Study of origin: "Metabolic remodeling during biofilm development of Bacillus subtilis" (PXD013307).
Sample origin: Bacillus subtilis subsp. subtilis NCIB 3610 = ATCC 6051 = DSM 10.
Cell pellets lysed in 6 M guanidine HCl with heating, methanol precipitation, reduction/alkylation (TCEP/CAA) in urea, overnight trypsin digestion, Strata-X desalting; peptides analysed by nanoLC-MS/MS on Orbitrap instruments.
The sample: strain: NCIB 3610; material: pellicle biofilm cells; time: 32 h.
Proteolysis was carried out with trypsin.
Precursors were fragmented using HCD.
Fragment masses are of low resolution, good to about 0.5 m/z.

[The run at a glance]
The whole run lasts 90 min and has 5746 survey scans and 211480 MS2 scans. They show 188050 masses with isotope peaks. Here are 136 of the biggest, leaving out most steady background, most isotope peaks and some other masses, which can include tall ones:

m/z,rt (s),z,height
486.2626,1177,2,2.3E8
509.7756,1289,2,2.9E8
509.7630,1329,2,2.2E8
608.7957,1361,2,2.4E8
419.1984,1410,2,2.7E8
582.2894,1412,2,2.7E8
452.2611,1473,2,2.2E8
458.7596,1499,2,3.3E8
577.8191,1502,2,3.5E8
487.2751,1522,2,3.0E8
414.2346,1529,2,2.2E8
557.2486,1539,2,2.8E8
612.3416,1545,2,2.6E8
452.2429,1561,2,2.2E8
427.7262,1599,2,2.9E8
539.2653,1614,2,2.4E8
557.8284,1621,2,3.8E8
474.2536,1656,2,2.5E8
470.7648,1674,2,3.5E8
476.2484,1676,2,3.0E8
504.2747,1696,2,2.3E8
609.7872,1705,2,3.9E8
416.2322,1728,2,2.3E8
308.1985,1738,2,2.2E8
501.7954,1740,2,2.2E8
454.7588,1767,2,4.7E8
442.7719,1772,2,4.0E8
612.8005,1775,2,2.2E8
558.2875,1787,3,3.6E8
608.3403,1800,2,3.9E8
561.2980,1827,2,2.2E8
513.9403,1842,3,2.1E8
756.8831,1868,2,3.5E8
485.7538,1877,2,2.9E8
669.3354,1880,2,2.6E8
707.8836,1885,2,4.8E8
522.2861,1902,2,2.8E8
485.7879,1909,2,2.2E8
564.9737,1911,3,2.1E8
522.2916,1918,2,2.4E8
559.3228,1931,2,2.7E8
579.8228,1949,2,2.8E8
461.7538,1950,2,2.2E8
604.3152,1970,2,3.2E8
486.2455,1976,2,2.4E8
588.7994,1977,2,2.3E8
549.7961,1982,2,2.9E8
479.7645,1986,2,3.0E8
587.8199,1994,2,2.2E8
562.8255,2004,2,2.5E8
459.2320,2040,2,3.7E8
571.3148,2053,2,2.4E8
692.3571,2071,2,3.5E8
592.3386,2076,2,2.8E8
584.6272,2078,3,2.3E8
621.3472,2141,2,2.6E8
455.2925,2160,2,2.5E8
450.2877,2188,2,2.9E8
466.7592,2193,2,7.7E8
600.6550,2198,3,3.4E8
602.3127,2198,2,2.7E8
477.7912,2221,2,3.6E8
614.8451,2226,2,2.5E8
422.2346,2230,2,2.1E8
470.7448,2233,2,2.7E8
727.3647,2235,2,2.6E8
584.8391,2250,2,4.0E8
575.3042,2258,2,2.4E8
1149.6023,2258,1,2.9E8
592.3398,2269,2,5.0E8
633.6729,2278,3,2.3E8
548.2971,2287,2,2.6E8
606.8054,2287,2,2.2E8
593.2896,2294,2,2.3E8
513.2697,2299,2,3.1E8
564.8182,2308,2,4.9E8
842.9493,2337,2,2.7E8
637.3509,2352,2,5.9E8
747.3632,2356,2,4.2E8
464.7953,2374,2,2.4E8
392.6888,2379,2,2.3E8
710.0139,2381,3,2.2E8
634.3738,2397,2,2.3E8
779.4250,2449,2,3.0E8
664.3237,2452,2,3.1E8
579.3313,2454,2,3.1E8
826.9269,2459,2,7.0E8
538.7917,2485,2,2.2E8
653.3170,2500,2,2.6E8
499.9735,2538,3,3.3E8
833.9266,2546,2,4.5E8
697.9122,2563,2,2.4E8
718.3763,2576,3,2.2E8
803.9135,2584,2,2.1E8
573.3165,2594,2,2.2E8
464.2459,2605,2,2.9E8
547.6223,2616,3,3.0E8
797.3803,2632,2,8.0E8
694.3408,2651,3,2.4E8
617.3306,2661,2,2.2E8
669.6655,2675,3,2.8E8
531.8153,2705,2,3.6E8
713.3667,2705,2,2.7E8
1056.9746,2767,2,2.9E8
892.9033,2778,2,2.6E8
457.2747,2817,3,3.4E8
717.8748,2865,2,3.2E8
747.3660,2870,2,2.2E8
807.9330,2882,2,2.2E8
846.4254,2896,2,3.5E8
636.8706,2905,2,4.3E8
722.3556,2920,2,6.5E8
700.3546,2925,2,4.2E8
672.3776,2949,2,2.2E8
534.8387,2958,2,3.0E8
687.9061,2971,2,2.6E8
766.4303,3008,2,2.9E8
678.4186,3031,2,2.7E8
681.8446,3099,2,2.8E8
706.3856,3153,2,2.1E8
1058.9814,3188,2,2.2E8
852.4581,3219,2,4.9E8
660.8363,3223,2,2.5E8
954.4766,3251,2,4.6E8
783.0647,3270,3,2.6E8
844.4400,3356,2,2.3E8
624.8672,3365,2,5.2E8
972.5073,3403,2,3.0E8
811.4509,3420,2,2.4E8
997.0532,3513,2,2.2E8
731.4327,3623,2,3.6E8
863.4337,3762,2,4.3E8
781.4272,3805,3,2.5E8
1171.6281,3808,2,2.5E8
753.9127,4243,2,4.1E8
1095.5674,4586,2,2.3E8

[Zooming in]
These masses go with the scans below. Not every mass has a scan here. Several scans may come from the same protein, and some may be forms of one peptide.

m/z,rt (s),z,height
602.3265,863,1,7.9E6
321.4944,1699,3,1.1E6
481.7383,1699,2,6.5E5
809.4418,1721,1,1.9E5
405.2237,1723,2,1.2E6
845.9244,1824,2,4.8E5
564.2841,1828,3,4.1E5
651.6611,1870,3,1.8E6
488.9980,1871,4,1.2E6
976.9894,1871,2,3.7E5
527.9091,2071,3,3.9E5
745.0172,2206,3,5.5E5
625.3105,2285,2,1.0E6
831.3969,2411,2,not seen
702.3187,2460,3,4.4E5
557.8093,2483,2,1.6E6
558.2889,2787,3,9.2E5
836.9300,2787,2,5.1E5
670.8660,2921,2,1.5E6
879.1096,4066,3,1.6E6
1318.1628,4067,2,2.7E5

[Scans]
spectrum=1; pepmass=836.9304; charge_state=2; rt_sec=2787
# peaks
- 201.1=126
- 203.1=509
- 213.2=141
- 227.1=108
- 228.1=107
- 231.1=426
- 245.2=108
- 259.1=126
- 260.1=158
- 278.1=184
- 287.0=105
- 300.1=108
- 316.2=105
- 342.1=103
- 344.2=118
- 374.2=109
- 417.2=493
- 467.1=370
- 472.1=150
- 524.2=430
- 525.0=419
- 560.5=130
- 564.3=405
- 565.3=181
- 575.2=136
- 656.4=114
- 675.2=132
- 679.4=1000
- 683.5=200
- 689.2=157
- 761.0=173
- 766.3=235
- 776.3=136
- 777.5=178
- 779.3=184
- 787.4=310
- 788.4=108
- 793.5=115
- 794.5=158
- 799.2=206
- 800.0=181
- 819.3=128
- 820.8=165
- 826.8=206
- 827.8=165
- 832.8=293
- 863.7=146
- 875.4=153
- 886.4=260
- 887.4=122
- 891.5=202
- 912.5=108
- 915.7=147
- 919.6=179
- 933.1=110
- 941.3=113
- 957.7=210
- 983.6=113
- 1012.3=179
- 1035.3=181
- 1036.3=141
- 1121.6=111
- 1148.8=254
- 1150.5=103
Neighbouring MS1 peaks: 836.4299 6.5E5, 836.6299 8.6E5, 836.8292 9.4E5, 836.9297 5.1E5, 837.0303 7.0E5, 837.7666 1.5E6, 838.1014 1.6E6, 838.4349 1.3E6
Suggested sequence: AEDSRLDAVLADIER 90%
Source protein: AB hydrolase superfamily protein YclE (yclE, P94407)
Fragment matches:
b2: 201.1
b3: 316.2
y3: 417.2
y12^2: 679.4
b7: 787.4
b7 M+1: 788.4
y8: 886.4
y8 M+1: 887.4

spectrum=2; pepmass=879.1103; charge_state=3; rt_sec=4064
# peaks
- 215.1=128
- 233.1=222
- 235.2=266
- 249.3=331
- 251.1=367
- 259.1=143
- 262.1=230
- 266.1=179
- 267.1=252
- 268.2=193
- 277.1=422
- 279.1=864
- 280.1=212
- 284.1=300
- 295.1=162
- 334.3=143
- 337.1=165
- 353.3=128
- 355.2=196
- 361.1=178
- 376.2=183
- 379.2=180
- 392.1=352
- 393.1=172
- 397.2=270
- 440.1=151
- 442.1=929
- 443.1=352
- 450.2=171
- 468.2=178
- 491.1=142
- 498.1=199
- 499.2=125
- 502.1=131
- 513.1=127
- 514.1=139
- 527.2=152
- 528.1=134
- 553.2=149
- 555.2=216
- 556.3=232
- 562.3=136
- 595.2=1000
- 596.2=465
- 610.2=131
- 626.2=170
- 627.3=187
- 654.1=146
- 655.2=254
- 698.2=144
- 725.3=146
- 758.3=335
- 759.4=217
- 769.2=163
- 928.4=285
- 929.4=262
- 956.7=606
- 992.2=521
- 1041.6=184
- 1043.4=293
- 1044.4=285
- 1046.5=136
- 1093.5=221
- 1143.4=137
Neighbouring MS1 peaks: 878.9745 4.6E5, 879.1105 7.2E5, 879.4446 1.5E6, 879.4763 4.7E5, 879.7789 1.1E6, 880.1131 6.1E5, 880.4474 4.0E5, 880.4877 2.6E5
Suggested sequence: YDYLVAPVSLWDAVDGLYPHVDK 99%
Source protein: AB hydrolase superfamily protein YclE (yclE, P94407)
Fragment matches:
a2: 251.1
y2: 262.1
b2: 279.1
y3: 361.1
b3: 442.1
b3 M+1: 443.1
y4: 498.1
a4: 527.2
b4: 555.2
y5: 595.2
y5 M+1: 596.2
b5 or b11^2: 654.1
b6: 725.3
y6: 758.3
y8: 928.4
y9: 1043.4

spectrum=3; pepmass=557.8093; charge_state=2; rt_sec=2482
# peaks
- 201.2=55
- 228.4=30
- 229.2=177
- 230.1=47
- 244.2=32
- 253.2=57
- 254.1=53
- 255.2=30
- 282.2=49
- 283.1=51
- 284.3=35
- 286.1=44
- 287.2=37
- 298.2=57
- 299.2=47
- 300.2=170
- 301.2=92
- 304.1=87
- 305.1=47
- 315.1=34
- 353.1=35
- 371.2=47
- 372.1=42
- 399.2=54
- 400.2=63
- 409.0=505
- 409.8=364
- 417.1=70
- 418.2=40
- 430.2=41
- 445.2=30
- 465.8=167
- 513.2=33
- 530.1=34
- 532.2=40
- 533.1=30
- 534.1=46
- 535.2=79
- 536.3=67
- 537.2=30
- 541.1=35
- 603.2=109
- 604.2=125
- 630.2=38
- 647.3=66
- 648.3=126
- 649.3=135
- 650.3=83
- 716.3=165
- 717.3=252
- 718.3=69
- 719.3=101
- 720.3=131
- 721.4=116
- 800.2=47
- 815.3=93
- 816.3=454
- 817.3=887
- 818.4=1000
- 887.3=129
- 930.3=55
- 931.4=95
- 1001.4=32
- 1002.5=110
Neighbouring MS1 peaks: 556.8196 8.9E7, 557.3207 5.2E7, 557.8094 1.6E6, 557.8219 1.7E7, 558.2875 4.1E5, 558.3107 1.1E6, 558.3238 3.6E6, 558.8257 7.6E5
Suggested sequence: LDAVLADIER 90%
Source protein: AB hydrolase superfamily protein YclE (yclE, P94407)
Fragment matches:
a2: 201.2
b2: 229.2
b3-18: 282.2
y2-18: 286.1
b3: 300.2
y2: 304.1
a4: 371.2
y3-17: 400.2
y3: 417.1
y4: 532.2
y5: 603.2
y6: 716.3
y7: 815.3
y9: 1001.4

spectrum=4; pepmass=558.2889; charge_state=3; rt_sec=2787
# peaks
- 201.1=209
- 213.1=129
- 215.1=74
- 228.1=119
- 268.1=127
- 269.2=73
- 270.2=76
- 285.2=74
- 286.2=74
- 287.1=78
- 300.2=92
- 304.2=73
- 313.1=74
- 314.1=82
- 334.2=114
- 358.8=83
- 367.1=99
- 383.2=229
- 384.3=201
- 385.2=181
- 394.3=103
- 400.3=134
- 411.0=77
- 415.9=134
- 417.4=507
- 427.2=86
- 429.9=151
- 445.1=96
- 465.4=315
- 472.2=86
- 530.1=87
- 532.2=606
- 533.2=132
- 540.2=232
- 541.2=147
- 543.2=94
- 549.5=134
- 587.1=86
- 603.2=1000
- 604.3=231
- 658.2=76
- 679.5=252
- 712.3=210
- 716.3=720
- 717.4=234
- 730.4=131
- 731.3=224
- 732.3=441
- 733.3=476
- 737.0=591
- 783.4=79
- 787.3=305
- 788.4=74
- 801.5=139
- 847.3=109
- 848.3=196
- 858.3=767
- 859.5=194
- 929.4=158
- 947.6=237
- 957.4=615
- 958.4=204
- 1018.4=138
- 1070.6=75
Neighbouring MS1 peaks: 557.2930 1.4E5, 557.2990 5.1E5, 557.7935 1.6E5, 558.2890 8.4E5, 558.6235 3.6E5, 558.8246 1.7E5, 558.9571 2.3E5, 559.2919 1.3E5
Same neutral mass as scan 1, at another charge and at about the same time. Recurring here: that scan's b2, b7 and y12^2.
Suggested sequence: AEDSRLDAVLADIER 99%
Source protein: AB hydrolase superfamily protein YclE (yclE, P94407)
Fragment matches:
b2: 201.1
y2-18: 286.2
y2-17: 287.1
y2: 304.2
y6^2: 358.8
b7^2: 394.3
b8^2: 429.9
y4: 532.2
y4 M+1: 533.2
y5: 603.2
y5 M+1: 604.3
y12^2: 679.5
y6: 716.3
y6 M+1: 717.4
y13^2: 737.0
b7: 787.3
b7 M+1: 788.4
y14^2: 801.5
b8: 858.3
b8 M+1: 859.5
b9: 957.4
b9 M+1: 958.4
b10: 1070.6

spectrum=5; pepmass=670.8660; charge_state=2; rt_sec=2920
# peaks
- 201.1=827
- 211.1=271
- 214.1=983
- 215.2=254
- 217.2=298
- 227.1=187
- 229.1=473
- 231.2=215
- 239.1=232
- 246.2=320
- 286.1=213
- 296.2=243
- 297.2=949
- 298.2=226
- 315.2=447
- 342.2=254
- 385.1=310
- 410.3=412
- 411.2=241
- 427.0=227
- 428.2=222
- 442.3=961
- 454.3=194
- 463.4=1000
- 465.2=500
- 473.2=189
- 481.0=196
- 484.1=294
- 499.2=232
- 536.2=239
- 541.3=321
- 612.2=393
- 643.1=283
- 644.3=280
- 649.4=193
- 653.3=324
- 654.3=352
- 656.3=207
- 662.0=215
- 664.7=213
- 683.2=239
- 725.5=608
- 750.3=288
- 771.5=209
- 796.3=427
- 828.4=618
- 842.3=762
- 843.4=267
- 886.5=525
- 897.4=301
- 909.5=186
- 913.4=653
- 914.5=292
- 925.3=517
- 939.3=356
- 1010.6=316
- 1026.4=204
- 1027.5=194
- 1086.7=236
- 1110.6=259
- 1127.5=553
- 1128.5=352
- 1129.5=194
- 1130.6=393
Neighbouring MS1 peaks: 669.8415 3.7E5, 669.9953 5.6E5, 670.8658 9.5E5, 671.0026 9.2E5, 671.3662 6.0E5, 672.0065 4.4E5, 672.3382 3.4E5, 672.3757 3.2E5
Suggested sequence: NVTLAPTHEFLV 99%
Source protein: Phosphatase RapE inhibitor (phrE, O32025)
Fragment matches:
b2: 214.1
y2: 231.2
b3: 315.2
b4-18: 410.3
b5: 499.2
prec-18^2: 662.0
y7: 842.3
y7 M+1: 843.4
y8: 913.4
y8 M+1: 914.5
y9: 1026.4
b10: 1110.6
y10: 1127.5
y10 M+1: 1128.5

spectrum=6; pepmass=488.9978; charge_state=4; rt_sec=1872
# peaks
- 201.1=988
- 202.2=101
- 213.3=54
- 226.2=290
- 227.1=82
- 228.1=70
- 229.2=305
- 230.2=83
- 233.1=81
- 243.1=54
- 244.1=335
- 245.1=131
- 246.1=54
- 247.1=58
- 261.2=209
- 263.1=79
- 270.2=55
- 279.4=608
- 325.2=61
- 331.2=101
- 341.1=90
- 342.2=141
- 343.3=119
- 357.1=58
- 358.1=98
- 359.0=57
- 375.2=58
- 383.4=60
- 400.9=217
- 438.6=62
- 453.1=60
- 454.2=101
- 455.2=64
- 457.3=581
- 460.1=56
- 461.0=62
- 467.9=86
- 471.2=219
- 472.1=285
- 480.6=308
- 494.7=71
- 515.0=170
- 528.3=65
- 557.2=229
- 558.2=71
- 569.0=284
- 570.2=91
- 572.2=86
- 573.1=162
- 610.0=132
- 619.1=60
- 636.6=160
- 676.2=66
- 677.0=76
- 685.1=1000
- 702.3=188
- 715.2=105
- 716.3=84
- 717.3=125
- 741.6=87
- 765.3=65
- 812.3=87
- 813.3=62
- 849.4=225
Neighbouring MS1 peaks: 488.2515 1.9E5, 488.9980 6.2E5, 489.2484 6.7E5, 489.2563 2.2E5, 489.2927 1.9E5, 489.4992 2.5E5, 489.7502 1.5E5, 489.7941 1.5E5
Suggested sequence: DIENLPQDIDKDPERR 99%
Source protein: AB hydrolase superfamily protein YclE (yclE, P94407)
Fragment matches:
a2: 201.1
b2: 229.2
y4^2: 279.4
y2: 331.2
b3: 358.1
y6^2: 400.9
b4-18 or b8-18^2: 454.2
y11^3: 457.3
y3: 460.1
b4: 472.1
y8^2: 515.0
y4: 557.2
y4 M+1: 558.2
y9^2: 572.2
y10^2: 636.6
y11^2: 685.1
y12^2: 741.6
b14^2: 812.3

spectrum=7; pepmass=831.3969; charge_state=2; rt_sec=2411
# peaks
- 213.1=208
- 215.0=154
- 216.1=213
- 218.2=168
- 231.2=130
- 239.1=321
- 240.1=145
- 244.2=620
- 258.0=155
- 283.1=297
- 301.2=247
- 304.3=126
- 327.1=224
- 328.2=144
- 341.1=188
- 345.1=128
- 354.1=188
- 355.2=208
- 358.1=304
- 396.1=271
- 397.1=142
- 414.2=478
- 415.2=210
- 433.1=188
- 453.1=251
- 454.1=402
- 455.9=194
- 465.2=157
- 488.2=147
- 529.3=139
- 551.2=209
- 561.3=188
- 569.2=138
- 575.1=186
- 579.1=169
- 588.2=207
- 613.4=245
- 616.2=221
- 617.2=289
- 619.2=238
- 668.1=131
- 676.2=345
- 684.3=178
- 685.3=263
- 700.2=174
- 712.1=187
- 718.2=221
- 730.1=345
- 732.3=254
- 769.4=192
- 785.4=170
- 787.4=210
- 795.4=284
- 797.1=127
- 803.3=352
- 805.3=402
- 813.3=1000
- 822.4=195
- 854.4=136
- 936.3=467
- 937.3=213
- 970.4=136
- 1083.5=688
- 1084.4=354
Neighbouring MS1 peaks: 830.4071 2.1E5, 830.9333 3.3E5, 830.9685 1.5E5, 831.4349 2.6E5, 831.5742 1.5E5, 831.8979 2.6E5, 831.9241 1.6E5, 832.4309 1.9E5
Suggested sequence: KSESFFMETASLER 99%
Source protein: AB hydrolase superfamily protein YclE (yclE, P94407)
Fragment matches:
b2: 216.1
y2: 304.3
b3-18: 327.1
b3: 345.1
b4-18: 414.2
a5: 551.2
b5-18: 561.3
y5: 575.1
b5: 579.1
y6: 676.2
y7-18: 787.4
y7: 805.3
prec-18^2: 822.4
y8: 936.3
y8 M+1: 937.3
y9: 1083.5
y9 M+1: 1084.4

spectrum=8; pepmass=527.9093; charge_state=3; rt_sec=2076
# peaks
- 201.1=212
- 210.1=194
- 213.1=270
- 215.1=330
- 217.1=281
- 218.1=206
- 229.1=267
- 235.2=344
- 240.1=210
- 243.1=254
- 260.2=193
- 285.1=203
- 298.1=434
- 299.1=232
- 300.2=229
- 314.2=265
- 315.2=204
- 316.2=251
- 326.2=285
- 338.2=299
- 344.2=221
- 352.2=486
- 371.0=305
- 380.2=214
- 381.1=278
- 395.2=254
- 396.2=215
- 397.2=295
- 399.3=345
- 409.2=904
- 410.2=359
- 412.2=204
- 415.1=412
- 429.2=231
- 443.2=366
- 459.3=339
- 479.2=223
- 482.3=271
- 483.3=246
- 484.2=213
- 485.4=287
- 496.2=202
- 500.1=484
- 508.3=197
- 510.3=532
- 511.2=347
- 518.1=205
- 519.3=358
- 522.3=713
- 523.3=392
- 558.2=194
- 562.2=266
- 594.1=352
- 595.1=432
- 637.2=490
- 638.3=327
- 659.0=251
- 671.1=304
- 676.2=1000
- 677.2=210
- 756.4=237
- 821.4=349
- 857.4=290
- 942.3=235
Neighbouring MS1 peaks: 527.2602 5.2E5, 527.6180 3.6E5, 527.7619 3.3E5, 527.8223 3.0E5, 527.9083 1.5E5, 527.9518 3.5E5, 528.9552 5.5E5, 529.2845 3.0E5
Suggested sequence: AGIC(cam)HSDGFDLAYR 90%
Source protein: AB hydrolase superfamily protein YclE (yclE, P94407)
Fragment matches:
y2: 338.2
b7^2: 371.0
y3: 409.2
y12^3: 485.4
y4 or y9^2: 522.3
y5: 637.2
y11^2: 671.1

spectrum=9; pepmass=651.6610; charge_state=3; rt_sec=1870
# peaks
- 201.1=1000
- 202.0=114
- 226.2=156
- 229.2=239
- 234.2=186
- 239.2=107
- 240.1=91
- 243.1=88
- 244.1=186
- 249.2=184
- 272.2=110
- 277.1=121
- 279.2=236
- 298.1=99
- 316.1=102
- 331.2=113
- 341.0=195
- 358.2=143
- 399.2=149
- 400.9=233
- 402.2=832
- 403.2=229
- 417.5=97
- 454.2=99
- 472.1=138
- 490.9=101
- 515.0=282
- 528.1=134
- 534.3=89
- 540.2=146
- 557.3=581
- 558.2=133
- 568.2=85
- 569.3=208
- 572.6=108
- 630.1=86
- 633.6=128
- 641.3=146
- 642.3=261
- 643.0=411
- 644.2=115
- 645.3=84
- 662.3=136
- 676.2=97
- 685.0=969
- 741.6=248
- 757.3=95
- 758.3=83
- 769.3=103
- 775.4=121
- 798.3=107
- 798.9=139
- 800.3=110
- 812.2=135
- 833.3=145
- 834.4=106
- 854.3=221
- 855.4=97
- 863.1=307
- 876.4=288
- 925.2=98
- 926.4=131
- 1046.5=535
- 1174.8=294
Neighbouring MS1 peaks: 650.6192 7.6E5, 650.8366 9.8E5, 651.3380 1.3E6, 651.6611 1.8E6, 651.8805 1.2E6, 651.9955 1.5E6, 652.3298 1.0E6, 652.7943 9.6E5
The same neutral mass as scan 6, at another charge and at about the same time. Recurring here: scan 6's y2, y4, y4^2, y6^2, y8^2, y9^2, y11^2 and y12^2.
Suggested sequence: DIENLPQDIDKDPERR 99%
Source protein: AB hydrolase superfamily protein YclE (yclE, P94407)
Fragment matches:
a2: 201.1
b2: 229.2
y4^2: 279.2
y2: 331.2
b3: 358.2
y6^2: 400.9
b4-18 or b8-18^2: 454.2
b4: 472.1
y8^2: 515.0
y4: 557.3
y4 M+1: 558.2
b5-17 or b10-18^2: 568.2
y9^2: 572.6
b11^2: 641.3
y11^2: 685.0
y12^2: 741.6
y13^2: 798.3
y6: 800.3
b14^2: 812.2
y14^2: 863.1

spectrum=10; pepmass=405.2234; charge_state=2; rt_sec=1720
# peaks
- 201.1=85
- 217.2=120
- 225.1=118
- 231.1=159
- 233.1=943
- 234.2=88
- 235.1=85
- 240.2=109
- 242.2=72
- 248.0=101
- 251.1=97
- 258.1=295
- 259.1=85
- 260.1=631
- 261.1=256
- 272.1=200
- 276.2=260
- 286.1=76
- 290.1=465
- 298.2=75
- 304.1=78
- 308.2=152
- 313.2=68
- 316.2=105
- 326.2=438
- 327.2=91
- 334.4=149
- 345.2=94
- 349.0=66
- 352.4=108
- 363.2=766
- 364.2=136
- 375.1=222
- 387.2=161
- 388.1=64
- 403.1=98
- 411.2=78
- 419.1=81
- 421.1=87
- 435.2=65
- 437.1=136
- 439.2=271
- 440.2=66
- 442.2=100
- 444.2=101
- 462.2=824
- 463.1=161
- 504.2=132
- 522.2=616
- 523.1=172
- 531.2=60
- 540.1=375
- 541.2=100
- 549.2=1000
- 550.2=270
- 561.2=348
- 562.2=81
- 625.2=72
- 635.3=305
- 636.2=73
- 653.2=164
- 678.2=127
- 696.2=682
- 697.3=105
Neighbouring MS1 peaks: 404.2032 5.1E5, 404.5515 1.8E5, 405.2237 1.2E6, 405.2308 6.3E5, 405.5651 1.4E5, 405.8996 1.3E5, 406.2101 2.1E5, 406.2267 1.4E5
Suggested sequence: LFSSDIK 98%
Source protein: AB hydrolase superfamily protein YclE (yclE, P94407)
Fragment matches:
a2: 233.1
y2-18: 242.2
y2: 260.1
y3: 375.1
b4: 435.2
y4-18: 444.2
y4: 462.2
y4 M+1: 463.1
y5-18: 531.2
y5: 549.2
y6-18: 678.2
y6: 696.2
y6 M+1: 697.3

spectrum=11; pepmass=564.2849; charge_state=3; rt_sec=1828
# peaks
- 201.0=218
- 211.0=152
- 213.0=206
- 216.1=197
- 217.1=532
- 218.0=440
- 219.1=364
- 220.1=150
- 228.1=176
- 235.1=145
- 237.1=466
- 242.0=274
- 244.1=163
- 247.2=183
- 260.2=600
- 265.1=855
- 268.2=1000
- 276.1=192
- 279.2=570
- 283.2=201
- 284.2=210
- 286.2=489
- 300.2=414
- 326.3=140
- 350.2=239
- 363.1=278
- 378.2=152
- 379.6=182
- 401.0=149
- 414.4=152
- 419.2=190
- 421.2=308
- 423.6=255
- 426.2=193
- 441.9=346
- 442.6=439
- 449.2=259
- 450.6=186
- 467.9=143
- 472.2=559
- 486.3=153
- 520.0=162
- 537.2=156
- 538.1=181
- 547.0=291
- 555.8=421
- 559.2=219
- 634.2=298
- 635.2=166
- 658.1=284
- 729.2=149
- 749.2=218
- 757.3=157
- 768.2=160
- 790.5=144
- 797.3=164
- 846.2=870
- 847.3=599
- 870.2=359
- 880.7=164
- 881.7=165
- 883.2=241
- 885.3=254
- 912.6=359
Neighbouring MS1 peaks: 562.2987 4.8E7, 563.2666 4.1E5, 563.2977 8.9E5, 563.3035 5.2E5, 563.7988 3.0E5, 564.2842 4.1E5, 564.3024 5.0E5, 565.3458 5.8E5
Suggested sequence: KVALFNTAPDNSEER 98%
Source protein: AB hydrolase superfamily protein YclE (yclE, P94407)
Fragment matches:
y3^2: 217.1
b2: 228.1
y7^2 or b8^2: 423.6
b9^2: 472.2
b5: 559.2
y5: 634.2
y6: 749.2
y7: 846.2
y7 M+1: 847.3

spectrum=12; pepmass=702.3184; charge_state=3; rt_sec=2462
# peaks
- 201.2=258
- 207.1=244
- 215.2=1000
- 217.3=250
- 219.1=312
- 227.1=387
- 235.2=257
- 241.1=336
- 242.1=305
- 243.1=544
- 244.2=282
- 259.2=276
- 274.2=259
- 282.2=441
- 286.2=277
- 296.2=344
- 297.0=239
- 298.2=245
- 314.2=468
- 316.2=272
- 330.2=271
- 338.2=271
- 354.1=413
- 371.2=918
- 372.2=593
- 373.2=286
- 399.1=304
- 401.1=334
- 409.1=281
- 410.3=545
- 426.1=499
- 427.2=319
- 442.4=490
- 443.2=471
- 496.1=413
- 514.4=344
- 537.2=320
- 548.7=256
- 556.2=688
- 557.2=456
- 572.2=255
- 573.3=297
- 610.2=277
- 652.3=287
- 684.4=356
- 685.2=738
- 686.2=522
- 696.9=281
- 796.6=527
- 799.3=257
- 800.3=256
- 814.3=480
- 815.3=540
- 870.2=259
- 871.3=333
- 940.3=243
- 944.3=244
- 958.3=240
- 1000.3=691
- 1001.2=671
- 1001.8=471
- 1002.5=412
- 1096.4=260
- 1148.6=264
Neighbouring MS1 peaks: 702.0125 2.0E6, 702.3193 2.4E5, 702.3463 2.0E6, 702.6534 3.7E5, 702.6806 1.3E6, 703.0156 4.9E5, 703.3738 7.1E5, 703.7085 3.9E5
Suggested sequence: SGHQPMLEEPEAFDQSFR 99%
Source protein: AB hydrolase superfamily protein YclE (yclE, P94407)
Fragment matches:
b3: 282.2
y3: 409.1
b4: 410.3
y4: 537.2
y9^2: 548.7
a6 or b11-17^2: 610.2
y5: 652.3
y6: 799.3
y7: 870.2
y9: 1096.4

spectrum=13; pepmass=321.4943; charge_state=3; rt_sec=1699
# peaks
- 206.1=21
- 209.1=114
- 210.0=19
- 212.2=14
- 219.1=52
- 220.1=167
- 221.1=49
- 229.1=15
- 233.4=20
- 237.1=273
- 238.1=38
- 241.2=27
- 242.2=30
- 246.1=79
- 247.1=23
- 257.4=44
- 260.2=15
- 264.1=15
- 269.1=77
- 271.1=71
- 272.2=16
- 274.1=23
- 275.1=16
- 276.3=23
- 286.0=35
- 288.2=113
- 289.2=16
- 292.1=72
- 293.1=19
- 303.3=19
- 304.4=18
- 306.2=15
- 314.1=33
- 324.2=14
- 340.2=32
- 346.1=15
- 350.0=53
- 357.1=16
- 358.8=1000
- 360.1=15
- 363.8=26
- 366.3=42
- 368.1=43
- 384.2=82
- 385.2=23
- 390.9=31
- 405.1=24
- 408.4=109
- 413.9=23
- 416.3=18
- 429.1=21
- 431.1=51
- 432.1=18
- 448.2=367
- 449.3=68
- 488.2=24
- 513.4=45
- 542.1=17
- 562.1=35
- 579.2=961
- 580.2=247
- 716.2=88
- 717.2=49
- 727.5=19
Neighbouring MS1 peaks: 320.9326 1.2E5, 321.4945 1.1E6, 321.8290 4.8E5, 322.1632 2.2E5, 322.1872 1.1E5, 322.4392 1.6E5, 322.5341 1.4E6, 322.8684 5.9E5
Suggested sequence: FVHMC(cam)IR 90%
Source protein: AB hydrolase superfamily protein YclE (yclE, P94407)
Fragment matches:
a2: 219.1
y2-17: 271.1
y2: 288.2
y5^2: 358.8
b3: 384.2
b3 M+1: 385.2
y6^2: 408.4
y3: 448.2
y3 M+1: 449.3
y4: 579.2
y4 M+1: 580.2
y5: 716.2
y5 M+1: 717.2

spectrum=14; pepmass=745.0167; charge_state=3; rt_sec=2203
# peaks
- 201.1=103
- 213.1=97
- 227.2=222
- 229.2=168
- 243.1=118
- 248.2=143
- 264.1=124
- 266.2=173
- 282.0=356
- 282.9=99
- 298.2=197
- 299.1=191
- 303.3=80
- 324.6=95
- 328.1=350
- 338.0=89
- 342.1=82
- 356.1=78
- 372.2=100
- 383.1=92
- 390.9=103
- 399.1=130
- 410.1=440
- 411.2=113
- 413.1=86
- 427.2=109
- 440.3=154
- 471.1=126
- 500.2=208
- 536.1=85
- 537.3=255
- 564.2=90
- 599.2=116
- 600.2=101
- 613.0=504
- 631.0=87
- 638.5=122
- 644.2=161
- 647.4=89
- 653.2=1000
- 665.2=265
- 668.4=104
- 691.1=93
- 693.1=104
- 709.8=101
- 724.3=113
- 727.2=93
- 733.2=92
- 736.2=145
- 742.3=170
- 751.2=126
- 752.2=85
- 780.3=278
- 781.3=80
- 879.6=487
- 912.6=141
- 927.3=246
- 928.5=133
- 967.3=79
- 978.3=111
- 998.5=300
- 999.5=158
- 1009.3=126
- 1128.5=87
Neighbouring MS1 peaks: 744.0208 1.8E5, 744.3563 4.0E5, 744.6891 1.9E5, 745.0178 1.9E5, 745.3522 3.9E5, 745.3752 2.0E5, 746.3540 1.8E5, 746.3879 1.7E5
Relative to scan 12, this peptide measures about 128.09 Da heavier. Recurring here: that scan's b3 and b4. Shifted by that mass: that scan's y3 to 537.3 (y4 here), y4 to 665.2 (y5 here), y5 to 780.3 (y6 here), y6 to 927.3 (y7 here), y7 to 998.5 (y8 here).
Suggested sequence: SGHQPMLEEPEAFDQSFRK 99%
Source protein: AB hydrolase superfamily protein YclE (yclE, P94407)
Fragment matches:
b3: 282.0
y2: 303.3
b4: 410.1
b4 M+1: 411.2
y4: 537.3
y9^2: 564.2
y10^2: 613.0
y5: 665.2
b13^2: 727.2
y12^2: 742.3
b7: 751.2
y6: 780.3
y6 M+1: 781.3
y15^2: 912.6
y7: 927.3
y7 M+1: 928.5
y16-18^2: 967.3
y8: 998.5
y8 M+1: 999.5
b9: 1009.3

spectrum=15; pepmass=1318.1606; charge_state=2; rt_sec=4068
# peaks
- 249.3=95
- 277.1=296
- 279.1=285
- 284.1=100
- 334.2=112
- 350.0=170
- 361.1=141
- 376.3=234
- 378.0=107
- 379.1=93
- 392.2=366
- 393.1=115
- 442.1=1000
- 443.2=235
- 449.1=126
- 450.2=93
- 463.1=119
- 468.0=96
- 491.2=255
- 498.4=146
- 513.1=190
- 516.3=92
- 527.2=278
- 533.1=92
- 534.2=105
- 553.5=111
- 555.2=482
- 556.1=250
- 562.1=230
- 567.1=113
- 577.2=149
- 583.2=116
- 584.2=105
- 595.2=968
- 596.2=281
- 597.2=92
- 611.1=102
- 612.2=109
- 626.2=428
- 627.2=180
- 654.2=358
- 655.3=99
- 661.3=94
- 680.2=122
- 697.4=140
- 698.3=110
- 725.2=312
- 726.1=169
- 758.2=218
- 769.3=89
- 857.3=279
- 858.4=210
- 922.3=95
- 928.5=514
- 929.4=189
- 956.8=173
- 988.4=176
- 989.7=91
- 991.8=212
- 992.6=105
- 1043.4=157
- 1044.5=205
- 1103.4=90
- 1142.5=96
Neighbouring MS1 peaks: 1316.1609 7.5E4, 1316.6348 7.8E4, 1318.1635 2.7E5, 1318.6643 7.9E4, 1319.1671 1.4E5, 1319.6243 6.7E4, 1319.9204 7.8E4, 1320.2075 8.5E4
The same neutral mass as scan 2, in a different charge state and at about the same time. Shared peaks include scan 2's b3, b4, b6, y3, y5, y6, y8 and y9.
Suggested sequence: YDYLVAPVSLWDAVDGLYPHVDK 99%
Source protein: AB hydrolase superfamily protein YclE (yclE, P94407)
Fragment matches:
b2: 279.1
y3: 361.1
b3: 442.1
b3 M+1: 443.2
a4: 527.2
b4: 555.2
y5-18: 577.2
y5: 595.2
y5 M+1: 596.2
a5: 626.2
b5: 654.2
b5 M+1: 655.3
a6: 697.4
b6: 725.2
b6 M+1: 726.1
y6: 758.2
y8: 928.5
y8 M+1: 929.4
y9: 1043.4
b10-18: 1103.4
y10: 1142.5

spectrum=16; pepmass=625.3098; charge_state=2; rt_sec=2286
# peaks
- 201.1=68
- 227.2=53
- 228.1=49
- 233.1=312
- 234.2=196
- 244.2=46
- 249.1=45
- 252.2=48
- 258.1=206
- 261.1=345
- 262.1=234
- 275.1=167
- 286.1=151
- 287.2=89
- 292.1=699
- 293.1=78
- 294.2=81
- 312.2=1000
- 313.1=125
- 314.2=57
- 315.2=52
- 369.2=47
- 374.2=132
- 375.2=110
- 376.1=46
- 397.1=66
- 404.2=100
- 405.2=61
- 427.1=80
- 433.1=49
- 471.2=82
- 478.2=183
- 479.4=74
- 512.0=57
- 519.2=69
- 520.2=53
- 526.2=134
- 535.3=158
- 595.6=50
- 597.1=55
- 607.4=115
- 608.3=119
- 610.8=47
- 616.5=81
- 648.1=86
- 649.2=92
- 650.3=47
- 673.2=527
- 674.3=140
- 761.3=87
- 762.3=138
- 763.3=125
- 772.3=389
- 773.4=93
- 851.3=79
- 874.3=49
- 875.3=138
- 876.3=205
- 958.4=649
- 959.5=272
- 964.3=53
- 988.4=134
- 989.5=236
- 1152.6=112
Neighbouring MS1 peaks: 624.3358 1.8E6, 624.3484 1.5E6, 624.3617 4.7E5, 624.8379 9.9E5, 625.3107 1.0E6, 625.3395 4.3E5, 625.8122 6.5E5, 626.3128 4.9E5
Suggested sequence: YQWVFVDHR 99%
Source protein: AB hydrolase superfamily protein YclE (yclE, P94407)
Fragment matches:
b2-17: 275.1
b2: 292.1
y2-18: 294.2
y2: 312.2
y3: 427.1
b3: 478.2
y4: 526.2
prec-18^2: 616.5
y5: 673.2
y5 M+1: 674.3
y6: 772.3
y6 M+1: 773.4
y7: 958.4
y7 M+1: 959.5

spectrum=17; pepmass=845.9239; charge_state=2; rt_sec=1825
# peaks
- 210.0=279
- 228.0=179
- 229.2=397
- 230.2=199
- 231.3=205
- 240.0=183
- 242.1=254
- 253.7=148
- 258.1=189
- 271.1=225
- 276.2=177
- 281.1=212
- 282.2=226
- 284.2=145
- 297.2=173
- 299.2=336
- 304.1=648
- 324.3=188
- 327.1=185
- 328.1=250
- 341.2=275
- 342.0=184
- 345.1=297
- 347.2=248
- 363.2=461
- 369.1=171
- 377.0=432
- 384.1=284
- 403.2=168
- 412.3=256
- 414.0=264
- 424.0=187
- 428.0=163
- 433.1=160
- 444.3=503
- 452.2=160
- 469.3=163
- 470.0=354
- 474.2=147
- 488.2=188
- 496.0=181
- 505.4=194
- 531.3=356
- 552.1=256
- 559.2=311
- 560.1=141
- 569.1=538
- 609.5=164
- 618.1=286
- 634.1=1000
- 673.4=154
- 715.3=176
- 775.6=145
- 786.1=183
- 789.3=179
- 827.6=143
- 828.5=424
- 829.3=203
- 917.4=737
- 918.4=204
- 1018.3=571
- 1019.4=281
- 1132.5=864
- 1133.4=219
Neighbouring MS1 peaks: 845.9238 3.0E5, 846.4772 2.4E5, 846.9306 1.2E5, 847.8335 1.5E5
Same neutral mass as scan 11, in a different charge state and at about the same time. Shared peaks include that scan's b2, b5 and y5.
Suggested sequence: KVALFNTAPDNSEER 99%
Source protein: AB hydrolase superfamily protein YclE (yclE, P94407)
Fragment matches:
b2: 228.0
b3-18: 281.1
b3-17: 282.2
b3: 299.2
y2: 304.1
b4: 412.3
y3: 433.1
b5: 559.2
b5 M+1: 560.1
y5: 634.1
b6: 673.4
b8-17: 828.5
y8: 917.4
y8 M+1: 918.4
y9: 1018.3
y9 M+1: 1019.4
y10: 1132.5
y10 M+1: 1133.4

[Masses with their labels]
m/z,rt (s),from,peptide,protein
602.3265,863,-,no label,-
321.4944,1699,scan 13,FVHMC(cam)IR,yclE
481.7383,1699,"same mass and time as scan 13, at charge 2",FVHMC(cam)IR,yclE
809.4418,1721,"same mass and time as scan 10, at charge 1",LFSSDIK,yclE
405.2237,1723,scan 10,LFSSDIK,yclE
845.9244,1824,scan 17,KVALFNTAPDNSEER,yclE
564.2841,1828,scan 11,KVALFNTAPDNSEER,yclE
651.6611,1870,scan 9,DIENLPQDIDKDPERR,yclE
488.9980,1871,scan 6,DIENLPQDIDKDPERR,yclE
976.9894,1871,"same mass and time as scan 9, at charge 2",DIENLPQDIDKDPERR,yclE
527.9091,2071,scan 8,AGIC(cam)HSDGFDLAYR,yclE
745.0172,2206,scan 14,SGHQPMLEEPEAFDQSFRK,yclE
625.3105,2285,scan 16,YQWVFVDHR,yclE
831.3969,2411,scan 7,KSESFFMETASLER,yclE
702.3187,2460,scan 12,SGHQPMLEEPEAFDQSFR,yclE
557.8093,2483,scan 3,LDAVLADIER,yclE
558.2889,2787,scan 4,AEDSRLDAVLADIER,yclE
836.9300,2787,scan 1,AEDSRLDAVLADIER,yclE
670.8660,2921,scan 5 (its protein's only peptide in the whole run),NVTLAPTHEFLV,phrE (rests on one peptide)
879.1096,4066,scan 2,YDYLVAPVSLWDAVDGLYPHVDK,yclE
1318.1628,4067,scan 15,YDYLVAPVSLWDAVDGLYPHVDK,yclE

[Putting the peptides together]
- Scans 1, 2, 3, 4, 6, 7, 8, 9, 10, 11, 12, 13, 14, 15, 16 and 17: 12 peptides of AB hydrolase superfamily protein YclE (yclE, P94407). These scans cover residues 4-17, 37-43, 46-54, 65-79, 114-128, 131-144, 151-173, 231-253 and 259-277 of its 281 residues.